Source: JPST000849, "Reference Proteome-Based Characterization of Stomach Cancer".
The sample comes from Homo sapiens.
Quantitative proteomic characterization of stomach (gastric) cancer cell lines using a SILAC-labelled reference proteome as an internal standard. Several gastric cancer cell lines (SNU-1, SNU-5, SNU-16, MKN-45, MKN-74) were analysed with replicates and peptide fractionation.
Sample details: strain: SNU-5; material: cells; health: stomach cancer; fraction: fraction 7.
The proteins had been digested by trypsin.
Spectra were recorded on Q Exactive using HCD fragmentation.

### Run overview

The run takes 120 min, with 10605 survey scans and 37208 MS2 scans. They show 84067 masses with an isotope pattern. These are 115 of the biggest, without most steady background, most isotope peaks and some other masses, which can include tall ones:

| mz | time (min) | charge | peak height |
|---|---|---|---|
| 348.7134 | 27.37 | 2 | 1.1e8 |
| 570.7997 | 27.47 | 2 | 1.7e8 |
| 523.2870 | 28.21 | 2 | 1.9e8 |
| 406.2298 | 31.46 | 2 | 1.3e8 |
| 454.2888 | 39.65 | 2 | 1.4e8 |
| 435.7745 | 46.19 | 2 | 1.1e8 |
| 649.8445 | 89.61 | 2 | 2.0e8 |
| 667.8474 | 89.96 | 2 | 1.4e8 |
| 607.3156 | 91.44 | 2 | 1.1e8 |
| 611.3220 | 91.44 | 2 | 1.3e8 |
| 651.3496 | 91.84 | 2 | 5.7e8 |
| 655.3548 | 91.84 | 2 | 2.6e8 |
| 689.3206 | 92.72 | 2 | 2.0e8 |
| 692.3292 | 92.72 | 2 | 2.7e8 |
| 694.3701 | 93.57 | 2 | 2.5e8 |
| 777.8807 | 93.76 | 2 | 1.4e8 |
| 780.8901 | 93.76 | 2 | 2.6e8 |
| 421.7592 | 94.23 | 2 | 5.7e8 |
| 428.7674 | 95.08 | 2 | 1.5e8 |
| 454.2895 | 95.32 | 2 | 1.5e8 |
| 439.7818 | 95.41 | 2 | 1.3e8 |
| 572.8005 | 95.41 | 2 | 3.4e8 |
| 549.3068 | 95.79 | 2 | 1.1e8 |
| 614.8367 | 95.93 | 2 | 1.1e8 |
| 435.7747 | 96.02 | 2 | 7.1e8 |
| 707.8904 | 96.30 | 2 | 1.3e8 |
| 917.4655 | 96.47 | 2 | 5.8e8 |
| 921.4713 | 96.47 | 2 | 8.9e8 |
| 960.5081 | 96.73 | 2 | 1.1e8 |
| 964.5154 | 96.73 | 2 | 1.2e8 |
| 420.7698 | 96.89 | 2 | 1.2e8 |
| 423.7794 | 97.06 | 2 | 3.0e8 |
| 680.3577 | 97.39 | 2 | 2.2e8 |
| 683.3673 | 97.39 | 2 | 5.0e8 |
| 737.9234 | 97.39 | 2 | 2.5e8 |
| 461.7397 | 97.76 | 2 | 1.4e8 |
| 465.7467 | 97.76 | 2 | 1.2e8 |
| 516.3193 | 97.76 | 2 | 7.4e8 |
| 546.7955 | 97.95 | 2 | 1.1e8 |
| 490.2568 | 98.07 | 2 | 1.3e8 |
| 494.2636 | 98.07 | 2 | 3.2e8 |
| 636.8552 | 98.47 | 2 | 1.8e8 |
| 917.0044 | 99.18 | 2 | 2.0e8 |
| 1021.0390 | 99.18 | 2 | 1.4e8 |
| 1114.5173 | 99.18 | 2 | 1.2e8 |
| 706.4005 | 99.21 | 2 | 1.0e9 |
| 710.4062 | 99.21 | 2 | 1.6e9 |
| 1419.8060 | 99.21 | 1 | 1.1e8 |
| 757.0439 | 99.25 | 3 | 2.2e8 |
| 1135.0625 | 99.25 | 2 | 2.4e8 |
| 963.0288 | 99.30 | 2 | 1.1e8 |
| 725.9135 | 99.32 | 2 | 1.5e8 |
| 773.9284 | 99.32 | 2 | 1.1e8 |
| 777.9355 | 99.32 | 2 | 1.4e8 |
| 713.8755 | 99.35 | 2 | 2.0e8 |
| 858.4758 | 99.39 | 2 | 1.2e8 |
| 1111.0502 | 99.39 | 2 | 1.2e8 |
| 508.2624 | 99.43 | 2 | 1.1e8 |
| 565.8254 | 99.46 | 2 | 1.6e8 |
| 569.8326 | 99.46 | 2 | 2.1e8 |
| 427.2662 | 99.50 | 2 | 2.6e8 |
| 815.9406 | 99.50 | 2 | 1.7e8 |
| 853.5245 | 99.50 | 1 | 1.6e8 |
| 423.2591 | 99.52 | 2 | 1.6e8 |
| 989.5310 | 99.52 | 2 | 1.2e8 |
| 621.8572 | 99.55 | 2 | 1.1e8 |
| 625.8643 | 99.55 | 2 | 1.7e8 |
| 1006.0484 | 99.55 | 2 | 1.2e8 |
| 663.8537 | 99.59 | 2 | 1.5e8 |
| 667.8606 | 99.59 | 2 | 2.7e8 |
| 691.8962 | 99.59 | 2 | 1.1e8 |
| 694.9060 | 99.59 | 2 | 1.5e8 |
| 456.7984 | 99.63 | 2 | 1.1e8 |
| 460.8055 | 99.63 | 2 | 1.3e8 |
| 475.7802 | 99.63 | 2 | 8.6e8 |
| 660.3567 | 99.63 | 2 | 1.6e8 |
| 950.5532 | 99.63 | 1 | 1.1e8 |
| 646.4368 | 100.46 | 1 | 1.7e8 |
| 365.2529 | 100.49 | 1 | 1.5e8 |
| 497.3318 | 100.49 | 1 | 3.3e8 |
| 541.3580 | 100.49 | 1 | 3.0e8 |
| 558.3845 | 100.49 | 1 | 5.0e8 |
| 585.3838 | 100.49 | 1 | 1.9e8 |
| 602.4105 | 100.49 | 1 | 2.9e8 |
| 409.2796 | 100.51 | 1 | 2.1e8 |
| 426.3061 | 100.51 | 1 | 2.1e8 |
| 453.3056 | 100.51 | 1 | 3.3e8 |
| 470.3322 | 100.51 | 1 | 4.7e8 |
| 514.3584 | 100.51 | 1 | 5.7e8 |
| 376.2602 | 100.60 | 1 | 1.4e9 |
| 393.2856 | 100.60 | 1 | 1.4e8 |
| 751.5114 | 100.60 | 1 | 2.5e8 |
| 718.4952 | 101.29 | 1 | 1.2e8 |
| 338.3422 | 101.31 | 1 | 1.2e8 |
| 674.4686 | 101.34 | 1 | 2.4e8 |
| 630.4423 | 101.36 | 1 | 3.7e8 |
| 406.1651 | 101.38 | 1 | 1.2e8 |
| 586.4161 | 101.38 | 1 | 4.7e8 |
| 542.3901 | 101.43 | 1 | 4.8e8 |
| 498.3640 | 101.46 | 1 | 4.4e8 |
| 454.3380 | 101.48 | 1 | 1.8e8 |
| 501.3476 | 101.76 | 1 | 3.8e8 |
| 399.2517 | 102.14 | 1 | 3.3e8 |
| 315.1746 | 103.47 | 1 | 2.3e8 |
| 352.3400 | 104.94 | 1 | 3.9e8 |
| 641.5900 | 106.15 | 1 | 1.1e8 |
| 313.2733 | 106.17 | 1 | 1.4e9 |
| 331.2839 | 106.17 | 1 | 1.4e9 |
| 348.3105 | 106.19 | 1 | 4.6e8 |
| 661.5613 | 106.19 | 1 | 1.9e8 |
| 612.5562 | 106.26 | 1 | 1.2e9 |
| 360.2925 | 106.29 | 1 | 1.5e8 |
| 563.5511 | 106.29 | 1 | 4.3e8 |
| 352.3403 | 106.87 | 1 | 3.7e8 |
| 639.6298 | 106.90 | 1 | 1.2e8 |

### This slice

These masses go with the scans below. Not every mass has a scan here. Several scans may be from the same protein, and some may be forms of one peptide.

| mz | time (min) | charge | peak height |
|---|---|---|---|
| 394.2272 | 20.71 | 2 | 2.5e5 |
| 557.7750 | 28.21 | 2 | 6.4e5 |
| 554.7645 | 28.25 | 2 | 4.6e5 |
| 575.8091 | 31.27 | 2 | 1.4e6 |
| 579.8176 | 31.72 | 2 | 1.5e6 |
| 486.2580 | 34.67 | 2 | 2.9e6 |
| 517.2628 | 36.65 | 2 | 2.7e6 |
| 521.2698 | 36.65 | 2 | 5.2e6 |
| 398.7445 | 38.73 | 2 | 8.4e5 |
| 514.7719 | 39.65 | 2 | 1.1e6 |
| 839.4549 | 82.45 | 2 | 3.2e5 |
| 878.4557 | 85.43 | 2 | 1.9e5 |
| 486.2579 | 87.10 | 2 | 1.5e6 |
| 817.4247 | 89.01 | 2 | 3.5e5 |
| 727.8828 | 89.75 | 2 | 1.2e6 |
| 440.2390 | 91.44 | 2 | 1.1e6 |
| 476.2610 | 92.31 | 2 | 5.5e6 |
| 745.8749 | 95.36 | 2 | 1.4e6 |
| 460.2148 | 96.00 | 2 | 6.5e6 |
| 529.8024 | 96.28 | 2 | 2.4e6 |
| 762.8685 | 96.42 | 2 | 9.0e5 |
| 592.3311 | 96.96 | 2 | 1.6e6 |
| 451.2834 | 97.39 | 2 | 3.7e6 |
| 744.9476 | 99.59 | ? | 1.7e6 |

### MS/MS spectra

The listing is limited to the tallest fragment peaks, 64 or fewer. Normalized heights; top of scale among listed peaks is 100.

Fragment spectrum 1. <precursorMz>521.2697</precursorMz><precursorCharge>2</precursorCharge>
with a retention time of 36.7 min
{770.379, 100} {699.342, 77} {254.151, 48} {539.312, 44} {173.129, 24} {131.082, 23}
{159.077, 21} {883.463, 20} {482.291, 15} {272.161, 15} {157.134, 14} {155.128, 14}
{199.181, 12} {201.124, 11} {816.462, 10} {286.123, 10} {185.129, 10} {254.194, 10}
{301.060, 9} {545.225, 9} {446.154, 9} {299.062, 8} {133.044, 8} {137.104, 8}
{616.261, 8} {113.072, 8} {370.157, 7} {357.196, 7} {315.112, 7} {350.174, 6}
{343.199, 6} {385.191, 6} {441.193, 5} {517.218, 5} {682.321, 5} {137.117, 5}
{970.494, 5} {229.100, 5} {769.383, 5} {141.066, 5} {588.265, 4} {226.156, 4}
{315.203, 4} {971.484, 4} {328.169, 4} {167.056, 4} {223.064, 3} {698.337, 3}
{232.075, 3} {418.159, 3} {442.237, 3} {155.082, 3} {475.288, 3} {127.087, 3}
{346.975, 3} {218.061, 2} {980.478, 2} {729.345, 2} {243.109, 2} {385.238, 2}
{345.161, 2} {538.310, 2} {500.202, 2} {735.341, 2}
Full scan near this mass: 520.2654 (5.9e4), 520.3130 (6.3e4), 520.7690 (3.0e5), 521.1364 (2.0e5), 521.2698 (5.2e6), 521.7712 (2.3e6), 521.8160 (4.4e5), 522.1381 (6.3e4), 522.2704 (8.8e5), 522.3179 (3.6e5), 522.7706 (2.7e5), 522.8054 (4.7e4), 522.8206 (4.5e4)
Leading candidate: ASLAC[Carbamidomethyl]GPMVK[Label:13C(6)15N(2)]
Match confidence: high, 99%
Identified fragments: y7 770.379, y6 699.342, b3-H2O 254.151, y5 539.312, int(SL-CO) 173.129, a2 131.082, b2 159.077, y8 883.463, y4 482.291, b3 272.161, int(LA-CO) 157.134, y1 155.128, int(SL) 201.124, int(GPM) 286.123, int(LA) 185.129, y2 254.194, int(C[Carbamidomethyl]GPM) 446.154, Imm-C(cam) 133.044, int(C[Carbamidomethyl]GP) 315.112, y6++ 350.174, b4 343.199, int(GPMV) 385.191, y6-NH3 682.321, y1-H2O 137.117, y9 970.494, int(PM) 229.100, b2-H2O 141.066, a4 315.203, int(PMV) 328.169, int(AC[Carbamidomethyl]) 232.075, y8++ 442.237, int(GP) 155.082, int(GP-CO) 127.087, int(C[Carbamidomethyl]G) 218.061, y3 385.238, int(LAC[Carbamidomethyl]) 345.161

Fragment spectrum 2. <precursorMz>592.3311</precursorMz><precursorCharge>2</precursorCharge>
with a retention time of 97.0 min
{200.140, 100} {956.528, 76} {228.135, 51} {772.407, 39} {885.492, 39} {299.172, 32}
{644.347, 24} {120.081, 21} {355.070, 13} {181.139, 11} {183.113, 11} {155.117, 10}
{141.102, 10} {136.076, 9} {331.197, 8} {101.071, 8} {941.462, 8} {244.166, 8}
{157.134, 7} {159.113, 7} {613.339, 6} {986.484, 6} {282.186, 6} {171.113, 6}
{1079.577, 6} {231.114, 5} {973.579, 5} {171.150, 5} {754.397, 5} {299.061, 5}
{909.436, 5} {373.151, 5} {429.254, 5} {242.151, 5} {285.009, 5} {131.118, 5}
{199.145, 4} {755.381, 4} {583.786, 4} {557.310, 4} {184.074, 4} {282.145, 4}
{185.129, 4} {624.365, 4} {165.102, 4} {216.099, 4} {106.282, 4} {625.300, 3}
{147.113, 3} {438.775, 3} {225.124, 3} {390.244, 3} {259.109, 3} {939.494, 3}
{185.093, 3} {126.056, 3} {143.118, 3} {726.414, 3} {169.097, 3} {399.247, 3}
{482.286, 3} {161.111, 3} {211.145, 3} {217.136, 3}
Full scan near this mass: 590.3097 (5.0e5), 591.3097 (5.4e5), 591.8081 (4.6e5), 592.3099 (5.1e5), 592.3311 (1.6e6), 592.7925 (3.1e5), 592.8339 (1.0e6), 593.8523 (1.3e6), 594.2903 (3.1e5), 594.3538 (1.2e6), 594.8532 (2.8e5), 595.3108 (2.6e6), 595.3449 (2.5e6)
Leading candidate: NIAIQSQFTR[Label:13C(6)]
Match confidence: high, 99%
Identified fragments: a2 200.140, y8 956.528, b2 228.135, y6 772.407, y7 885.492, b3 299.172, y5 644.347, Imm-F 120.081, y1 181.139, Imm-Q 101.071, int(IA-CO) 157.134, y2 282.186, y6-H2O 754.397, y3 429.254, int(IQ) 242.151, y6-NH3 755.381, y4 557.310, b3-NH3 282.145, int(IA) 185.129, int(QS) 216.099, y8-NH3 939.494

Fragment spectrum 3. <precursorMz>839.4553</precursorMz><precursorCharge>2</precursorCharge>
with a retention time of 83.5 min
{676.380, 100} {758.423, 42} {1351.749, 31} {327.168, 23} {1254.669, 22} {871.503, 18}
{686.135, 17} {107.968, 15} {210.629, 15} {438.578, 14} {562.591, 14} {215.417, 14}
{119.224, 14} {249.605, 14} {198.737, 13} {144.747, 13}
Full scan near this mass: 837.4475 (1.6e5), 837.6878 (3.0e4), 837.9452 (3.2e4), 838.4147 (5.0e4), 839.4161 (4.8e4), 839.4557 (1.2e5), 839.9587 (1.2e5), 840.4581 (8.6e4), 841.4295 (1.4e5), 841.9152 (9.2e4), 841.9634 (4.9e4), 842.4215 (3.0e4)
Leading candidate: APSAPPGTGALPPAAPSGR[Label:13C(6)]
Match confidence: low, 60%
Could also be: other (low, 40%)
Identified fragments: y15++ 676.380, y8 758.423, y15 1351.749, b4 327.168, y14 1254.669, y9 871.503

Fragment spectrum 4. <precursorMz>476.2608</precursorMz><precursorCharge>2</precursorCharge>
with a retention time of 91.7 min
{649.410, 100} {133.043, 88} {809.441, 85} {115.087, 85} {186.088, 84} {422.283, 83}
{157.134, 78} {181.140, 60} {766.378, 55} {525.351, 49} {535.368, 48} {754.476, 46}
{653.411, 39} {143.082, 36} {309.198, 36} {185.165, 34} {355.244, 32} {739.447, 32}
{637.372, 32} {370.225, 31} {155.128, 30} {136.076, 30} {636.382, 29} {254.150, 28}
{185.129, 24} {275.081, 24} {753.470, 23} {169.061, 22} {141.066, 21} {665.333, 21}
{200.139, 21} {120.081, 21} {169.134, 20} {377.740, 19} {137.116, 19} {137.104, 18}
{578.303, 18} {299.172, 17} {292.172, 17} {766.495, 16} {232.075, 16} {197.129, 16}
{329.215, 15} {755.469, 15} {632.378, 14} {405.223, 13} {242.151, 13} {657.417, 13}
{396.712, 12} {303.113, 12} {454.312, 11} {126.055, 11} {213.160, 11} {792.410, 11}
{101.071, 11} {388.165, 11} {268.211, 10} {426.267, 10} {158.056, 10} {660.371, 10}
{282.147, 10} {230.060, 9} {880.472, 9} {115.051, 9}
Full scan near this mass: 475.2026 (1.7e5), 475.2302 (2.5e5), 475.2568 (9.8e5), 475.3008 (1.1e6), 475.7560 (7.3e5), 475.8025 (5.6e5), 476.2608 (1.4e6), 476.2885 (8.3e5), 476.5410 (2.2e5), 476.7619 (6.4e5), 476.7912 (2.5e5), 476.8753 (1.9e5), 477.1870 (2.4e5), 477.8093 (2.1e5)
Leading candidate: AAC[Carbamidomethyl]NLLQR[Label:13C(6)]
Match confidence: high, 99%
Identified fragments: y5 649.410, Imm-C(cam) 133.043, y6 809.441, a2 115.087, y3 422.283, y1 181.140, y4 535.368, b2 143.082, y2 309.198, y2-NH3 292.172, y5-NH3 632.378, y6++ 405.223, y6-NH3++ 396.712, b3 303.113, y6-NH3 792.410, Imm-Q 101.071, int(C[Carbamidomethyl]NL) 388.165, y7 880.472

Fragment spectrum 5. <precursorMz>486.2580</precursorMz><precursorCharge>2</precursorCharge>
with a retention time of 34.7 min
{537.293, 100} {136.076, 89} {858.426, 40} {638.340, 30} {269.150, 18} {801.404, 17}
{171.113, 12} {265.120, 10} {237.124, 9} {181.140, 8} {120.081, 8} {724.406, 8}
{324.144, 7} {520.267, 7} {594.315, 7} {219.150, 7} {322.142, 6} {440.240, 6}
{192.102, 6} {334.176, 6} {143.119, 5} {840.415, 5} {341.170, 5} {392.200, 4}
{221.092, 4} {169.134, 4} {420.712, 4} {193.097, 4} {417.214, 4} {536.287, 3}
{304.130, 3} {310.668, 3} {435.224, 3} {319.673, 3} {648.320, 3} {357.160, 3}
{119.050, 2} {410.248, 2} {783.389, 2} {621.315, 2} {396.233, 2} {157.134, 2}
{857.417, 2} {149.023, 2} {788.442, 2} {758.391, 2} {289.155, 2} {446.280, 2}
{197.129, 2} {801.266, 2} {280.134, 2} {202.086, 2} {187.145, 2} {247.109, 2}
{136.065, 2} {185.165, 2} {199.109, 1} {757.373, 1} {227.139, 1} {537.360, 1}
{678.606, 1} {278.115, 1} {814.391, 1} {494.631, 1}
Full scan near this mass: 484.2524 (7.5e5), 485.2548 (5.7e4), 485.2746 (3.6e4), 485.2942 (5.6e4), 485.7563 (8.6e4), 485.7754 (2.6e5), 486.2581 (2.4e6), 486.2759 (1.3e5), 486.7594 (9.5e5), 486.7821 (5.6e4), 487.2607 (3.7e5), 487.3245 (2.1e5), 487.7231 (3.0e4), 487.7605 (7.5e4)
Leading candidate: LGYTPVC[Carbamidomethyl]R[Label:13C(6)]
Match confidence: high, 99%
Identified fragments: y4 537.293, Imm-Y 136.076, y7 858.426, y5 638.340, y4++ 269.150, y6 801.404, b2 171.113, int(YT) 265.120, int(YT-CO) 237.124, y1 181.140, y2-NH3 324.144, y4-NH3 520.267, int(GYT) 322.142, y3 440.240, b3 334.176, a2 143.119, y7-H2O 840.415, y2 341.170, y6-H2O++ 392.200, int(GY) 221.092, int(PV-CO) 169.134, y7-H2O++ 420.712, int(GY-CO) 193.097, b4-H2O 417.214, int(GYT-H2O) 304.130, y5-H2O++ 310.668, b4 435.224, y5++ 319.673, int(PVC[Carbamidomethyl]) 357.160, y6-H2O 783.389, y5-NH3 621.315, int(PV) 197.129, int(YT-H2O) 247.109, int(TP) 199.109

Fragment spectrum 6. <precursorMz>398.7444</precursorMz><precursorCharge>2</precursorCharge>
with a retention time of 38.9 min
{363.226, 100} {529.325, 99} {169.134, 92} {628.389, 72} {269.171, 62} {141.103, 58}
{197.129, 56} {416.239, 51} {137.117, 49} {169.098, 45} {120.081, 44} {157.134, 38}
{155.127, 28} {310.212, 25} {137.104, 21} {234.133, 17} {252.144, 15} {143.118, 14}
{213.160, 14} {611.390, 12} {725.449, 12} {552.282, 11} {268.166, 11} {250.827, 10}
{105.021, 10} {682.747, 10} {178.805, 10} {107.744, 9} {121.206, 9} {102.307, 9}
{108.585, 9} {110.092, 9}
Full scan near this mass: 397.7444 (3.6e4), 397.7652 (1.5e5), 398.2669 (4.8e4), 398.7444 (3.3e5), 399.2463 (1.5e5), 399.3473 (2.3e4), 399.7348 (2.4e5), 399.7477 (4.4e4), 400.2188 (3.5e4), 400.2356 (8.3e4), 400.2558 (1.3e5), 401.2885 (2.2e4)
Leading candidate: APVLFNK[Label:13C(6)15N(2)]
Match confidence: high, 99%
Identified fragments: y6++ 363.226, y4 529.325, int(PV-CO) 169.134, y5 628.389, y2 269.171, a2 141.103, int(PV) 197.129, y3 416.239, y1-H2O 137.117, b2 169.098, Imm-F 120.081, y1 155.127, int(PVL) 310.212, y2-NH3 252.144, int(VL) 213.160, y6 725.449, b3 268.166

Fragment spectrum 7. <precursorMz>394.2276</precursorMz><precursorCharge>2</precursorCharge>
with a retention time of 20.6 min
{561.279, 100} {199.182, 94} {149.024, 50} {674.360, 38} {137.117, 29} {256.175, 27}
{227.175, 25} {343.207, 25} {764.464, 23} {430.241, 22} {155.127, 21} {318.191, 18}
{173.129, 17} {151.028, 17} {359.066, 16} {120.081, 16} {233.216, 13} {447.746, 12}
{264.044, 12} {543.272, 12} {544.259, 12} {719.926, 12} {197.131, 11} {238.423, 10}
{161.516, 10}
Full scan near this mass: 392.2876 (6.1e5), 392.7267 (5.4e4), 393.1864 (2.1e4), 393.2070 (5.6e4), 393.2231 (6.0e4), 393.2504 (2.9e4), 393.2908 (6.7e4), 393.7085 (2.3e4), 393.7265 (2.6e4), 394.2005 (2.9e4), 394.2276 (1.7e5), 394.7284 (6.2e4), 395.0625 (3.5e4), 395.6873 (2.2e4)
Leading candidate: LLMSSTK[Label:13C(6)15N(2)]
Match confidence: high, 99%
Identified fragments: y5 561.279, a2 199.182, y6 674.360, y1-H2O 137.117, y2 256.175, b2 227.175, y3 343.207, y4 430.241, y1 155.127, y5-H2O 543.272

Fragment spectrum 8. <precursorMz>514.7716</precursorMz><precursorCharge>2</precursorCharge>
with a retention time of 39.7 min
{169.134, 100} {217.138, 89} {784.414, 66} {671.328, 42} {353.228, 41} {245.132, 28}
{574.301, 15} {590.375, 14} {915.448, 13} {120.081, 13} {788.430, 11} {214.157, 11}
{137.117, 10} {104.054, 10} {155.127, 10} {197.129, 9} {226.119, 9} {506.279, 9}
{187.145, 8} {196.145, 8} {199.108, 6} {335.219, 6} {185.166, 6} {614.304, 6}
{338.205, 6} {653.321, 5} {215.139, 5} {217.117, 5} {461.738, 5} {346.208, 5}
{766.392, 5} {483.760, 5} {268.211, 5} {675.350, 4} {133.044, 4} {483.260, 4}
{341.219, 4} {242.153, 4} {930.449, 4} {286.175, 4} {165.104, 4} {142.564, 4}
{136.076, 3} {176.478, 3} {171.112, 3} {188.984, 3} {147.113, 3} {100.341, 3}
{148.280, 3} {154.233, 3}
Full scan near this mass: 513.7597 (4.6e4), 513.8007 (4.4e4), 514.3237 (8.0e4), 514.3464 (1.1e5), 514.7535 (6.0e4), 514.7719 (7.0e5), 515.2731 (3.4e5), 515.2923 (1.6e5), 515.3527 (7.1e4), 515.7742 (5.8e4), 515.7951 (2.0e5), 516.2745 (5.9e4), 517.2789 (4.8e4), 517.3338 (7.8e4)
Leading candidate: LMLGTC[Carbamidomethyl]PTK[Label:13C(6)15N(2)]
Match confidence: high, 99%
Identified fragments: a2 217.138, y7 784.414, y6 671.328, y3 353.228, b2 245.132, y8 915.448, y1-H2O 137.117, Imm-M 104.054, y1 155.127, int(PT) 199.108, y3-H2O 335.219, y5 614.304, y6-H2O 653.321, Imm-C(cam) 133.044, int(LG) 171.112

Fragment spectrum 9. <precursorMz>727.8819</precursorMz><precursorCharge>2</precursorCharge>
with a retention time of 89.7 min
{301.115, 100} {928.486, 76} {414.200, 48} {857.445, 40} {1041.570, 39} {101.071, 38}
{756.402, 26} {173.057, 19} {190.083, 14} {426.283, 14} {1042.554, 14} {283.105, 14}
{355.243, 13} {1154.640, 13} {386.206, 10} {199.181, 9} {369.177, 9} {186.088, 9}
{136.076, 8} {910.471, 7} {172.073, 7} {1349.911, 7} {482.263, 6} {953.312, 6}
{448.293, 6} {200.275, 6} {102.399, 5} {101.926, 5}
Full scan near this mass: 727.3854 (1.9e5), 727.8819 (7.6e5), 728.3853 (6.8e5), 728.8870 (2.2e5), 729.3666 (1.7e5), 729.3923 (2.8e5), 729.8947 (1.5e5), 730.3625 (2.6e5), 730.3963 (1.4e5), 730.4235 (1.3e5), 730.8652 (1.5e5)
Leading candidate: DGQLIATGSADASIK[Label:13C(6)15N(2)]
Match confidence: high, 99%
Identified fragments: b3 301.115, y10 928.486, b4 414.200, y9 857.445, y11 1041.570, Imm-Q 101.071, b8 756.402, b2 173.057, y4 426.283, b3-H2O 283.105, y3 355.243, y12 1154.640, a4 386.206, int(GQ) 186.088, y10-H2O 910.471

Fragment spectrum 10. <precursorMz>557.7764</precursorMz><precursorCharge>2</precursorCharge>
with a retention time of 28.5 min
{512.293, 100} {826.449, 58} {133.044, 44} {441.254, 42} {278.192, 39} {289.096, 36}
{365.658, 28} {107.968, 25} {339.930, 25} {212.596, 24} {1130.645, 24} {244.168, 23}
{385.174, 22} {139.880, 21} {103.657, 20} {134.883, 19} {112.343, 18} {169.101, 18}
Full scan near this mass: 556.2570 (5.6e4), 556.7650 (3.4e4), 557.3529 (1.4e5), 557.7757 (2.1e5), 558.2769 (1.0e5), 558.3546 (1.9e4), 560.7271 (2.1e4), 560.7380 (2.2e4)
Leading candidate: AGC[Carbamidomethyl]SNIAYPR[Label:13C(6)]
Match confidence: medium, 75%
Could also be: other (very low, 25%)
Identified fragments: y4 512.293, y7 826.449, Imm-C(cam) 133.044, y3 441.254, y2 278.192, b3 289.096

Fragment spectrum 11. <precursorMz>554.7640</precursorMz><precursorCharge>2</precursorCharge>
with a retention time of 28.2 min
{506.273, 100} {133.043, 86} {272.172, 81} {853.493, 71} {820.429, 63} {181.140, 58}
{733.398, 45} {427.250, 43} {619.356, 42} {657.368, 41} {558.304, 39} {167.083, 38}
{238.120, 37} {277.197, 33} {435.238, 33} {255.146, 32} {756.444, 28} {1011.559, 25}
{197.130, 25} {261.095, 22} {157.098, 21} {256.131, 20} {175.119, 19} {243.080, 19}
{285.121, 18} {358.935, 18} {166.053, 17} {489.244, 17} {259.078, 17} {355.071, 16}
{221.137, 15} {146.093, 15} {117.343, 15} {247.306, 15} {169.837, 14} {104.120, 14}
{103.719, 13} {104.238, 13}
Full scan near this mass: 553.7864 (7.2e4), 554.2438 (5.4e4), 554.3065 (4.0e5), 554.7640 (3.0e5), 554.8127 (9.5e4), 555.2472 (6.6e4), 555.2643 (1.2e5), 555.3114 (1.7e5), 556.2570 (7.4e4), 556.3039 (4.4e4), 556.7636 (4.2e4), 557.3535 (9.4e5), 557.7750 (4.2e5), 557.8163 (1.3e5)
Leading candidate: AGC[Carbamidomethyl]SNIAYPR
Match confidence: high, 99%
Identified fragments: y4 506.273, Imm-C(cam) 133.043, y2 272.172, y7 820.429, y6 733.398, y5 619.356, y3 435.238, y2-NH3 255.146, y1 175.119, y4-NH3 489.244

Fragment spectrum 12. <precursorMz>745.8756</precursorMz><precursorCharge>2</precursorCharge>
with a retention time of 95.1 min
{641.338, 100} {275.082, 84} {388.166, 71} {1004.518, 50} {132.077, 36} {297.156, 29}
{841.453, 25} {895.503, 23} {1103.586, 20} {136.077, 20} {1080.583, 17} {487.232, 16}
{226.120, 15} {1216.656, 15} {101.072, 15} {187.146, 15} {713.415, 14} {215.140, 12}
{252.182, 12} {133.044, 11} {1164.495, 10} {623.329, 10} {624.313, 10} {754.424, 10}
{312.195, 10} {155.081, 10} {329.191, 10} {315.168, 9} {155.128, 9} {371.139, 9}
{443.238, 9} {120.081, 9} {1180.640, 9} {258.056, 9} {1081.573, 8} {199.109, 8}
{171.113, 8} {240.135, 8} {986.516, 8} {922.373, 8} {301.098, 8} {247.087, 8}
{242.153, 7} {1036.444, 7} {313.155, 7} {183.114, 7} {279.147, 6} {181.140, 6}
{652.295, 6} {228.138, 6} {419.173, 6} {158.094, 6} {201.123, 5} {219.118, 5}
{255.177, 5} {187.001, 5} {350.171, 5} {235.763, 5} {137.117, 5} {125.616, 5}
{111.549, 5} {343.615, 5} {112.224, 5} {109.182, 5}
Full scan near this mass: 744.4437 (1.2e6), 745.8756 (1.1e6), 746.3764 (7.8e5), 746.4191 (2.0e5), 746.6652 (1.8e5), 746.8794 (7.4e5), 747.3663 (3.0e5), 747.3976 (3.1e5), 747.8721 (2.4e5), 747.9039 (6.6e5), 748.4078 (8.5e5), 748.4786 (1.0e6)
Leading candidate: NC[Carbamidomethyl]LVYSIPTNSSK[Label:13C(6)15N(2)]
Match confidence: high, 99%
Identified fragments: y6 641.338, b2 275.082, b3 388.166, y9 1004.518, y8 841.453, y10 1103.586, Imm-Y 136.077, b4 487.232, y11 1216.656, Imm-C(cam) 133.044, y6-H2O 623.329, y6-NH3 624.313, y7 754.424, int(IPT) 312.195, y3 329.191, y1 155.128, b3-NH3 371.139, y4 443.238, b2-NH3 258.056, int(PT) 199.109, int(PT-CO) 171.113, y9-H2O 986.516, a2 247.087, int(SI-H2O) 183.114, int(SI) 201.123, int(VYS) 350.171, y1-H2O 137.117

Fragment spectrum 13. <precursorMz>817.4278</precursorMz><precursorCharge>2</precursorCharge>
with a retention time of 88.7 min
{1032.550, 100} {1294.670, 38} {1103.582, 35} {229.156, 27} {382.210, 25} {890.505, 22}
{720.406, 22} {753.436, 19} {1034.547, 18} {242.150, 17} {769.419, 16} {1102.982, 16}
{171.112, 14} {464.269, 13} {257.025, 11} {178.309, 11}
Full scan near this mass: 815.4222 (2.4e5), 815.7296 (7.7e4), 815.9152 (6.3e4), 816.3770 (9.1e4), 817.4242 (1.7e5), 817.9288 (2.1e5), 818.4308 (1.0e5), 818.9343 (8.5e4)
Leading candidate: LGAMSAAPSQPNSQIR[Label:13C(6)]
Match confidence: fairly high, 90%
Identified fragments: y9 1032.550, y10 1103.582, y6 720.406, b3 242.150, b2 171.112

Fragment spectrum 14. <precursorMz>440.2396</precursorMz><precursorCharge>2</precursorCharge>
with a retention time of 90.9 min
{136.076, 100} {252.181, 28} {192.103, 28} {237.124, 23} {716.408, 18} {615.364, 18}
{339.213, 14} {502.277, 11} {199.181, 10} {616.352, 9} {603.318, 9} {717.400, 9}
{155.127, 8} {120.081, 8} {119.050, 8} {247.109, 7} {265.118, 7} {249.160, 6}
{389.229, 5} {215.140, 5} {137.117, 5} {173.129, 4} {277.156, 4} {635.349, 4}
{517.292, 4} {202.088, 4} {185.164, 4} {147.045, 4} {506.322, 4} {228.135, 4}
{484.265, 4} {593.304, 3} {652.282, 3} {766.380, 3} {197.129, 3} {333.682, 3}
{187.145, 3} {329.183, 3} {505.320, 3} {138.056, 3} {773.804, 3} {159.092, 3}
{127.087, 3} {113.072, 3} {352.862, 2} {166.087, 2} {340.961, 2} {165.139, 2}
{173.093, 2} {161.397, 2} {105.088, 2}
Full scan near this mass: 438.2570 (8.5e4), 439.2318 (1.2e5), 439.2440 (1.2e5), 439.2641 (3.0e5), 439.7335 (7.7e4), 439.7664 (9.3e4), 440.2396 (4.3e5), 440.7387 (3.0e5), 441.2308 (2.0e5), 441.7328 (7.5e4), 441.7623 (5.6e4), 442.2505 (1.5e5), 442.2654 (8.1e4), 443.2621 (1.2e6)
Leading candidate: YTIYSPK[Label:13C(6)15N(2)]
Match confidence: high, 99%
Identified fragments: Imm-Y 136.076, y2 252.181, a2 237.124, y6 716.408, y5 615.364, y3 339.213, y4 502.277, y1 155.127, b2-H2O 247.109, b2 265.118, int(IY-CO) 249.160, int(TI) 215.140, y1-H2O 137.117, int(IY) 277.156, y4-H2O 484.265, int(TI-H2O) 197.129, int(TI-CO) 187.145

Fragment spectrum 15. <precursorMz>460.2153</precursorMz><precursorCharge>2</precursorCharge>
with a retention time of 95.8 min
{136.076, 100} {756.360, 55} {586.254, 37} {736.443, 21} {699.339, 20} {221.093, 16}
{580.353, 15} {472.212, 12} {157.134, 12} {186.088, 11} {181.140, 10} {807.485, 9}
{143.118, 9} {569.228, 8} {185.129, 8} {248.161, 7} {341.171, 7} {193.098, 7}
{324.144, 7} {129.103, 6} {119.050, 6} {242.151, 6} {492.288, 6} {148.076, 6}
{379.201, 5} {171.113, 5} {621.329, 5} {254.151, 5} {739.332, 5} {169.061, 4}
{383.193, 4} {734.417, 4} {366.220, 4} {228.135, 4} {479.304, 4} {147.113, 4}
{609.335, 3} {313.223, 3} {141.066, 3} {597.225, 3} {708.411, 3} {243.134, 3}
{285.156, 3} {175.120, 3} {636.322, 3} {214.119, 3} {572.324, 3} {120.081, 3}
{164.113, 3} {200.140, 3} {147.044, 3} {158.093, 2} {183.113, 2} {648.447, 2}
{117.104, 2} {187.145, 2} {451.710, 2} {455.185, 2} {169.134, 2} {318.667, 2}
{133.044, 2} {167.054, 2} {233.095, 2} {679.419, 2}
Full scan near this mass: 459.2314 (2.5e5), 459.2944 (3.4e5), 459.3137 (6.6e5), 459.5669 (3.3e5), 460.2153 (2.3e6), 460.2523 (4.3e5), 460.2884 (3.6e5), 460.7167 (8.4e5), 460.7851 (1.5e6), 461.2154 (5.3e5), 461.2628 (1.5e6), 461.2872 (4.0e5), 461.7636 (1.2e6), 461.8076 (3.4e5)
Leading candidate: YGLNMC[Carbamidomethyl]R[Label:13C(6)]
Match confidence: high, 99%
Identified fragments: Imm-Y 136.076, y6 756.360, y4 586.254, y5 699.339, b2 221.093, y3 472.212, y1 181.140, int(GL-CO) 143.118, y4-NH3 569.228, y2 341.171, a2 193.098, y2-NH3 324.144, int(GL) 171.113, y6-NH3 739.332, int(LN) 228.135, int(GLN) 285.156, y1-NH3 164.113, int(LN-CO) 200.140, y3-NH3 455.185, Imm-C(cam) 133.044

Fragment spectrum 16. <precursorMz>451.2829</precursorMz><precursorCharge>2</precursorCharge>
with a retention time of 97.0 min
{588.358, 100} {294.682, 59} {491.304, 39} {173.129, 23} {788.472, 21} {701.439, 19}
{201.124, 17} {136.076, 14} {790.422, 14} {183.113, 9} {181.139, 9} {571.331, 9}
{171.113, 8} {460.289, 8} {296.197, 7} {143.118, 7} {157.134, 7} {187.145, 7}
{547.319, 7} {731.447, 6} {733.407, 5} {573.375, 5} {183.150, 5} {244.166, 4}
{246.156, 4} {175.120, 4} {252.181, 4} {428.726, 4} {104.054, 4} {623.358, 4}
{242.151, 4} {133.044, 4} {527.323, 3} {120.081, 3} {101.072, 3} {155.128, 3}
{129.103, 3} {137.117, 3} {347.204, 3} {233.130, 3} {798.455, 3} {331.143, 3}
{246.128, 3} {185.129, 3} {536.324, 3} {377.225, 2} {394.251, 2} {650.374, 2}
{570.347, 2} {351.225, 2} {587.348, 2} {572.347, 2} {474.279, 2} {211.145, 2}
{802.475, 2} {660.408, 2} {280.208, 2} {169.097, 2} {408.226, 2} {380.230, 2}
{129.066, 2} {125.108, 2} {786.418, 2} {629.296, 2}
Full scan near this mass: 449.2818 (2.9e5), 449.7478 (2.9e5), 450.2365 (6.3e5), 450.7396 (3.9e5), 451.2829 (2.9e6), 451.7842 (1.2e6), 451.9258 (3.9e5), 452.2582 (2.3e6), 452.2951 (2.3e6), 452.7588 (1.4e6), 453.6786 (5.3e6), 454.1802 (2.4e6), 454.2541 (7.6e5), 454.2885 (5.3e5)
Leading candidate: LSLPPNVR[Label:13C(6)]
Match confidence: high, 99%
Identified fragments: y5 588.358, y5++ 294.682, y4 491.304, a2 173.129, y7 788.472, y6 701.439, b2 201.124, b2-H2O 183.113, y1 181.139, y5-NH3 571.331, b3-H2O 296.197, int(LP-CO) 183.150, y4++ 246.156, y3-NH3 377.225, y3 394.251, y6++ 351.225, y4-NH3 474.279, int(LP) 211.145, y2 280.208, int(PPNV) 408.226

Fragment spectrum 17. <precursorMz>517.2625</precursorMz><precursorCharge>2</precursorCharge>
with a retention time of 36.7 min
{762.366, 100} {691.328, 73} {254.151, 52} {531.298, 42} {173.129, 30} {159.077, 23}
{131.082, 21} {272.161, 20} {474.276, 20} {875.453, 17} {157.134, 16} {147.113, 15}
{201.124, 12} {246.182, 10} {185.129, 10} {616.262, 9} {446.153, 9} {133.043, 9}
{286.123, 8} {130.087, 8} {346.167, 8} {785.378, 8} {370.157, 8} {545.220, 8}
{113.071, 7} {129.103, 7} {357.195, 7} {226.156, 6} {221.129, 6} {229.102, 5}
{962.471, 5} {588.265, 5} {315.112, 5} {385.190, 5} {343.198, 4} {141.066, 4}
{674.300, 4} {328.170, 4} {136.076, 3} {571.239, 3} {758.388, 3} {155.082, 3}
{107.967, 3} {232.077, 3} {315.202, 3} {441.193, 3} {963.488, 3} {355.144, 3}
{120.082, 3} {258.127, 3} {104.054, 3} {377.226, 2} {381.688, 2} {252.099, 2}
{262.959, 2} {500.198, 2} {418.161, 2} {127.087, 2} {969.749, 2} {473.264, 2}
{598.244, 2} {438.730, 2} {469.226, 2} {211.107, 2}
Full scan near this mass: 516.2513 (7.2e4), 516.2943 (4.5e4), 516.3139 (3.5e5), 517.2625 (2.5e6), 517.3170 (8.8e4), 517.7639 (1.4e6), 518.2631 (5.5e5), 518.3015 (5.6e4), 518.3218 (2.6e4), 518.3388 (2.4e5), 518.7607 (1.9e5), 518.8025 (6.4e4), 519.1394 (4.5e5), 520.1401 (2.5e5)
Against scan 1, this peptide measures about 8.01 Da lighter. Recurring here: scan 1's b2, b3 and b4. Moved by the same mass: that scan's y1 to 147.113, y2 to 246.182, y3 to 377.226, y4 to 474.276, y5 to 531.298.
Leading candidate: ASLAC[Carbamidomethyl]GPMVK
Match confidence: high, 99%
Identified fragments: y7 762.366, y6 691.328, b3-H2O 254.151, y5 531.298, int(SL-CO) 173.129, b2 159.077, a2 131.082, b3 272.161, y4 474.276, y8 875.453, int(LA-CO) 157.134, y1 147.113, int(SL) 201.124, y2 246.182, int(LA) 185.129, int(C[Carbamidomethyl]GPM) 446.153, Imm-C(cam) 133.043, int(GPM) 286.123, y1-NH3 130.087, y6++ 346.167, y1-H2O 129.103, int(PM) 229.102, int(C[Carbamidomethyl]GP) 315.112, int(GPMV) 385.190, b4 343.198, b2-H2O 141.066, y6-NH3 674.300, int(PMV) 328.170, int(GP) 155.082, int(AC[Carbamidomethyl]) 232.077, a4 315.202, Imm-M 104.054, y3 377.226, y7++ 381.688, int(GP-CO) 127.087

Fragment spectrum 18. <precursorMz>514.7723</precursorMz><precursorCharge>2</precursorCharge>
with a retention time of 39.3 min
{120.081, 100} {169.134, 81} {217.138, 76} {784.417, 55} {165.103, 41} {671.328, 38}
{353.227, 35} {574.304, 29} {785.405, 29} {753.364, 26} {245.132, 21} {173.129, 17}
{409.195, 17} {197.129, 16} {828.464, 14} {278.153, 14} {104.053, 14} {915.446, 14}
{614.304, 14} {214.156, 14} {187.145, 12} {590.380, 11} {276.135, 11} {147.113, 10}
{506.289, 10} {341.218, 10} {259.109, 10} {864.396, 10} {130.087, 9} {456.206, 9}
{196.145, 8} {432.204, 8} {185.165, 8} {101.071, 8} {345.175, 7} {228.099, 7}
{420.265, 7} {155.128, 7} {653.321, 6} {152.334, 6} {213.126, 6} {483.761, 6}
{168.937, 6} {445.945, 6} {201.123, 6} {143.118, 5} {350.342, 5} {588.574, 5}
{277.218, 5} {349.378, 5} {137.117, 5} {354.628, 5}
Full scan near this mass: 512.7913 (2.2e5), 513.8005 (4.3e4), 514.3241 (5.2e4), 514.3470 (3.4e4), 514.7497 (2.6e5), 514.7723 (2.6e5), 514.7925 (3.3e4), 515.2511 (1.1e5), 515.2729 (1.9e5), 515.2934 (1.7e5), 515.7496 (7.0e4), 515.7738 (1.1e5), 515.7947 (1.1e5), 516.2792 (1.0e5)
The same precursor as scan 8 and at about the same time. Shared peaks include that scan's b2, y1, y3, y5, y6, y7 and y8.
Leading candidate: LMLGTC[Carbamidomethyl]PTK[Label:13C(6)15N(2)]
Match confidence: high, 99%
Identified fragments: a2 217.138, y7 784.417, y6 671.328, y3 353.227, b2 245.132, Imm-M 104.053, y8 915.446, y5 614.304, y1 155.128, y6-H2O 653.321, y1-H2O 137.117

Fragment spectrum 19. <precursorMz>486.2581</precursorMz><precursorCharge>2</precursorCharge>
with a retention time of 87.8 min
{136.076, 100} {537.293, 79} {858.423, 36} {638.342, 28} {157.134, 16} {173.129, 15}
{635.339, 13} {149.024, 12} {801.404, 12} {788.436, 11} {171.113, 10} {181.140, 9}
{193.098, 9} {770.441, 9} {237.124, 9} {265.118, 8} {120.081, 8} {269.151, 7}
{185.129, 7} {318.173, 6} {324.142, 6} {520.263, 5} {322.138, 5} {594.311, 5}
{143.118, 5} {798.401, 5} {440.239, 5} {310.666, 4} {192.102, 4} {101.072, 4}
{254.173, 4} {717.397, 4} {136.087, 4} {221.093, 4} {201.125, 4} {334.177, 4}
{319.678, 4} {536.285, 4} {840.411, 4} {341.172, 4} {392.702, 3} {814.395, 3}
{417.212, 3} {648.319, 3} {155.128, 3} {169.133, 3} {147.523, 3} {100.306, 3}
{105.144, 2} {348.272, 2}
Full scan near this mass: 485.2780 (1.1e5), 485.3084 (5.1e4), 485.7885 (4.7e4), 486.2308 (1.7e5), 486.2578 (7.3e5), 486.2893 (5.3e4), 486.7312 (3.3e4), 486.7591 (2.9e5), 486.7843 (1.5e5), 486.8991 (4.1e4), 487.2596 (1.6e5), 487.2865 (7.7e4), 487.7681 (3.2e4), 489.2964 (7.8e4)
Same precursor as scan 5, but 53 min later. Recurring here: scan 5's y2, y3, y4, y4++, y5, y5++, y6 and y7.
Leading candidate: LGYTPVC[Carbamidomethyl]R[Label:13C(6)]
Match confidence: high, 99%
Identified fragments: Imm-Y 136.076, y4 537.293, y7 858.423, y5 638.342, y6 801.404, b2 171.113, y1 181.140, int(GY-CO) 193.098, int(YT-CO) 237.124, int(YT) 265.118, y4++ 269.151, y2-NH3 324.142, y4-NH3 520.263, int(GYT) 322.138, a2 143.118, y3 440.239, y5-H2O++ 310.666, int(GY) 221.093, b3 334.177, y5++ 319.678, y7-H2O 840.411, y2 341.172, b4-H2O 417.212

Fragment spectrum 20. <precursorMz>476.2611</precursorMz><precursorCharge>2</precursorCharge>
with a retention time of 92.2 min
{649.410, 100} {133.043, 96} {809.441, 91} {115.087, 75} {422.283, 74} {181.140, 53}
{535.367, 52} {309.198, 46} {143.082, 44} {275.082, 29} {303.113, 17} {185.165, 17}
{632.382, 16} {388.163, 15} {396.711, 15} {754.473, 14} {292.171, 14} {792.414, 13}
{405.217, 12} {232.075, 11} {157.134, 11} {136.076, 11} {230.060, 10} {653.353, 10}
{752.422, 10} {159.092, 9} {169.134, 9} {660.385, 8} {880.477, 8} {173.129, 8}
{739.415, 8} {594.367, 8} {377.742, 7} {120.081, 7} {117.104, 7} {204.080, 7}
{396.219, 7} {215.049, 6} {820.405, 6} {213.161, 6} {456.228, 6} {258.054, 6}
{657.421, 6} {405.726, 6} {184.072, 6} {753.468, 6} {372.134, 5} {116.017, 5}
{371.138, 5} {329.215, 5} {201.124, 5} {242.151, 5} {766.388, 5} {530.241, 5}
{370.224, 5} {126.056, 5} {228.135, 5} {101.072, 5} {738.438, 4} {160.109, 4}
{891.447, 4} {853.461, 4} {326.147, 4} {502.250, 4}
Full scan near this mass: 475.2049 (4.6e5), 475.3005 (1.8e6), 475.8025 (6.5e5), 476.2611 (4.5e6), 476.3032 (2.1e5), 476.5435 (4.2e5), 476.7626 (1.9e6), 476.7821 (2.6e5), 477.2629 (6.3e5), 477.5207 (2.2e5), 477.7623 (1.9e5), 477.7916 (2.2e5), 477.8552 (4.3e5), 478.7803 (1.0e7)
Same precursor as scan 4. Shared peaks include scan 4's b3, y1, y2, y3, y4, y5, y6 and y7.
Leading candidate: AAC[Carbamidomethyl]NLLQR[Label:13C(6)]
Match confidence: high, 99%
Identified fragments: y5 649.410, Imm-C(cam) 133.043, y6 809.441, a2 115.087, y3 422.283, y1 181.140, y4 535.367, y2 309.198, b2 143.082, int(C[Carbamidomethyl]N) 275.082, b3 303.113, y5-NH3 632.382, int(C[Carbamidomethyl]NL) 388.163, y6-NH3++ 396.711, y2-NH3 292.171, y6-NH3 792.414, int(AC[Carbamidomethyl]) 232.075, y7 880.477, int(AC[Carbamidomethyl]-CO) 204.080, int(LQ) 242.151, b5 530.241, int(NL) 228.135, Imm-Q 101.072

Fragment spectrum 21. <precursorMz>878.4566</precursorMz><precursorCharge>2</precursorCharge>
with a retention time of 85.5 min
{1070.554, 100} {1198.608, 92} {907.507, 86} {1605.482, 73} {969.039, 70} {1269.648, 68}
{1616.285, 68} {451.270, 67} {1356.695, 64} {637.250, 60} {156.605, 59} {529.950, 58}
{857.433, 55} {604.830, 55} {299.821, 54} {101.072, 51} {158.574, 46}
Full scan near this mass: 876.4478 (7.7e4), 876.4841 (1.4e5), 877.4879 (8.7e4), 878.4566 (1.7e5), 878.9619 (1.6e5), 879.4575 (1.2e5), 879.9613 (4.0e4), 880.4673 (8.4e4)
Leading candidate: LSAQSAQYSQQLQAAR[Label:13C(6)]
Match confidence: fairly high, 90%
Identified fragments: y9 1070.554, y10 1198.608, y8 907.507, y11 1269.648, y4 451.270, y12 1356.695

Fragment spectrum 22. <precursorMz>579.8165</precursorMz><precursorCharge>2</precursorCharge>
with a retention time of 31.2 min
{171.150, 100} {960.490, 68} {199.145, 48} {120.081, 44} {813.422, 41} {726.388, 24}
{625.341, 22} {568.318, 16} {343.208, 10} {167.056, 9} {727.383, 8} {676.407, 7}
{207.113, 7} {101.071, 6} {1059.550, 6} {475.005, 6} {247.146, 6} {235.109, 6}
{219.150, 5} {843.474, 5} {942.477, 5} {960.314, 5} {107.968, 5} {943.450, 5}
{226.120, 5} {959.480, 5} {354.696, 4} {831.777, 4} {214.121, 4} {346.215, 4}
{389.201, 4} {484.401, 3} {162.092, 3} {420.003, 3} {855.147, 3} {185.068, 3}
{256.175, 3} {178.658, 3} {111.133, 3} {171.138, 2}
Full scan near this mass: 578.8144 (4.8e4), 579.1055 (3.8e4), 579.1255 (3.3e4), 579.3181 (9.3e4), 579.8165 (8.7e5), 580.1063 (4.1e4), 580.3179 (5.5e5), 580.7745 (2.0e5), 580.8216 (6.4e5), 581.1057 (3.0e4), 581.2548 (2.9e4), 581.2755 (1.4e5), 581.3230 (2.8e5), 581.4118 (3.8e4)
Leading candidate: VVFSTGPQSTK[Label:13C(6)15N(2)]
Match confidence: high, 99%
Identified fragments: a2 171.150, y9 960.490, b2 199.145, Imm-F 120.081, y8 813.422, y7 726.388, y6 625.341, y5 568.318, y3 343.208, int(FS-CO) 207.113, Imm-Q 101.071, y10 1059.550, int(VF) 247.146, int(FS) 235.109, int(VF-CO) 219.150, y9-H2O 942.477, int(PQ) 226.120, y7-H2O++ 354.696, b3 346.215, y2 256.175

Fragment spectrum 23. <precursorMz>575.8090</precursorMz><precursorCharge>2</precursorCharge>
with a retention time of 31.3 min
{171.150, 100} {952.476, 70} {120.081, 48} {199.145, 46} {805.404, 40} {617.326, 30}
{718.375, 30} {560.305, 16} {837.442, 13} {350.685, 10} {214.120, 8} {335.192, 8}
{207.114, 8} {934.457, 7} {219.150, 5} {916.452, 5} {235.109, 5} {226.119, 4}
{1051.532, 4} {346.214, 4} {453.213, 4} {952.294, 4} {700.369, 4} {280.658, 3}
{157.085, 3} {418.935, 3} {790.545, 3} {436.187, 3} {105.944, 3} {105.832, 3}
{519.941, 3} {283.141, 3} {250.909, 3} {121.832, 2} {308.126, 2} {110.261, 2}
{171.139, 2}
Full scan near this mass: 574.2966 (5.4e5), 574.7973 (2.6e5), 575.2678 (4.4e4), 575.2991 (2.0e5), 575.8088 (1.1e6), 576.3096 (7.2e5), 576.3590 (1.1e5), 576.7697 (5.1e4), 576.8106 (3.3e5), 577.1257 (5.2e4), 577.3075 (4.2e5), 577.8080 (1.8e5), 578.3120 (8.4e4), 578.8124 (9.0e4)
Against scan 22, the neutral mass is about 8.02 Da lighter. Recurring here: scan 22's b2 and b3. Moved by the same mass: scan 22's y3 to 335.192, y5 to 560.305, y6 to 617.326, y7 to 718.375, y8 to 805.404.
Leading candidate: VVFSTGPQSTK
Match confidence: high, 99%
Identified fragments: a2 171.150, y9 952.476, Imm-F 120.081, b2 199.145, y8 805.404, y6 617.326, y7 718.375, y5 560.305, y7-H2O++ 350.685, y3 335.192, int(FS-CO) 207.114, y9-H2O 934.457, int(FS) 235.109, int(PQ) 226.119, y10 1051.532, b3 346.214, y7-H2O 700.369, y5++ 280.658, int(GPQ) 283.141

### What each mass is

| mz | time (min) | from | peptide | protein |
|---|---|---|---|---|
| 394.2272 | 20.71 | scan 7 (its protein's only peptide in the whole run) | LLMSSTK[Label:13C(6)15N(2)] | EXOSC5 (rests on one peptide) |
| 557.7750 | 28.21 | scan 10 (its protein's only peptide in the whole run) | AGC[Carbamidomethyl]SNIAYPR[Label:13C(6)] (uncertain) | SLC5A3, if the peptide is right (rests on one peptide) |
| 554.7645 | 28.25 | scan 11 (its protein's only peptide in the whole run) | AGC[Carbamidomethyl]SNIAYPR | SLC5A3 (rests on one peptide) |
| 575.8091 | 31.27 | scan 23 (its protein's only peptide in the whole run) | VVFSTGPQSTK | PRMT3 (rests on one peptide) |
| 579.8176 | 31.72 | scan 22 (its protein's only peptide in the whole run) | VVFSTGPQSTK[Label:13C(6)15N(2)] | PRMT3 (rests on one peptide) |
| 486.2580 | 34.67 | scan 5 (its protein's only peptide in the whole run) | LGYTPVC[Carbamidomethyl]R[Label:13C(6)] | PAFAH1B3 (rests on one peptide) |
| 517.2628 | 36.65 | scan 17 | ASLAC[Carbamidomethyl]GPMVK | DYNC1H1 |
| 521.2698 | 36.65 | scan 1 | ASLAC[Carbamidomethyl]GPMVK[Label:13C(6)15N(2)] | DYNC1H1 |
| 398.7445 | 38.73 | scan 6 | APVLFNK[Label:13C(6)15N(2)] | NNT |
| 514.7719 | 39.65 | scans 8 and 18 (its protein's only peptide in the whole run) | LMLGTC[Carbamidomethyl]PTK[Label:13C(6)15N(2)] | ITPR3 (rests on one peptide) |
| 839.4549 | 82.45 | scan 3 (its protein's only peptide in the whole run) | APSAPPGTGALPPAAPSGR[Label:13C(6)] (uncertain) | IRF2BPL, if the peptide is right (rests on one peptide) |
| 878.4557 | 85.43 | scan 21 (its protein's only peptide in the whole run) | LSAQSAQYSQQLQAAR[Label:13C(6)] | FCHSD1 (rests on one peptide) |
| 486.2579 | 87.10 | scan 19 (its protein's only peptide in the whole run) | LGYTPVC[Carbamidomethyl]R[Label:13C(6)] | PAFAH1B3 (rests on one peptide) |
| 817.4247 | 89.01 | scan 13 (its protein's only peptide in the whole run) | LGAMSAAPSQPNSQIR[Label:13C(6)] | DIDO1 (rests on one peptide) |
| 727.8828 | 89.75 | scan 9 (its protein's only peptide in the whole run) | DGQLIATGSADASIK[Label:13C(6)15N(2)] | CSTF1 (rests on one peptide) |
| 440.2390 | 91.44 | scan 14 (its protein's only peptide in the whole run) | YTIYSPK[Label:13C(6)15N(2)] | LARS1 (rests on one peptide) |
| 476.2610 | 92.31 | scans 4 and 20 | AAC[Carbamidomethyl]NLLQR[Label:13C(6)] | PFKP |
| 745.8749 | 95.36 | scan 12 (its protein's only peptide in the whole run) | NC[Carbamidomethyl]LVYSIPTNSSK[Label:13C(6)15N(2)] | ZW10 (rests on one peptide) |
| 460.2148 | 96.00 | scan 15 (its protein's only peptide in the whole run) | YGLNMC[Carbamidomethyl]R[Label:13C(6)] | RPS29 (rests on one peptide) |
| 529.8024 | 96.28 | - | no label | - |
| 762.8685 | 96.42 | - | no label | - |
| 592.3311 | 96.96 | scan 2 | NIAIQSQFTR[Label:13C(6)] | TPR |
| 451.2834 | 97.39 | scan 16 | LSLPPNVR[Label:13C(6)] | DYNC1H1 |
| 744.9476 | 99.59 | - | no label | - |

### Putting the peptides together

- Scans 1, 16 and 17: 2 peptides of Cytoplasmic dynein 1 heavy chain 1 (DYNC1H1, Q14204). These scans cover residues 2333-2340 and 3385-3394 of its 4646 residues.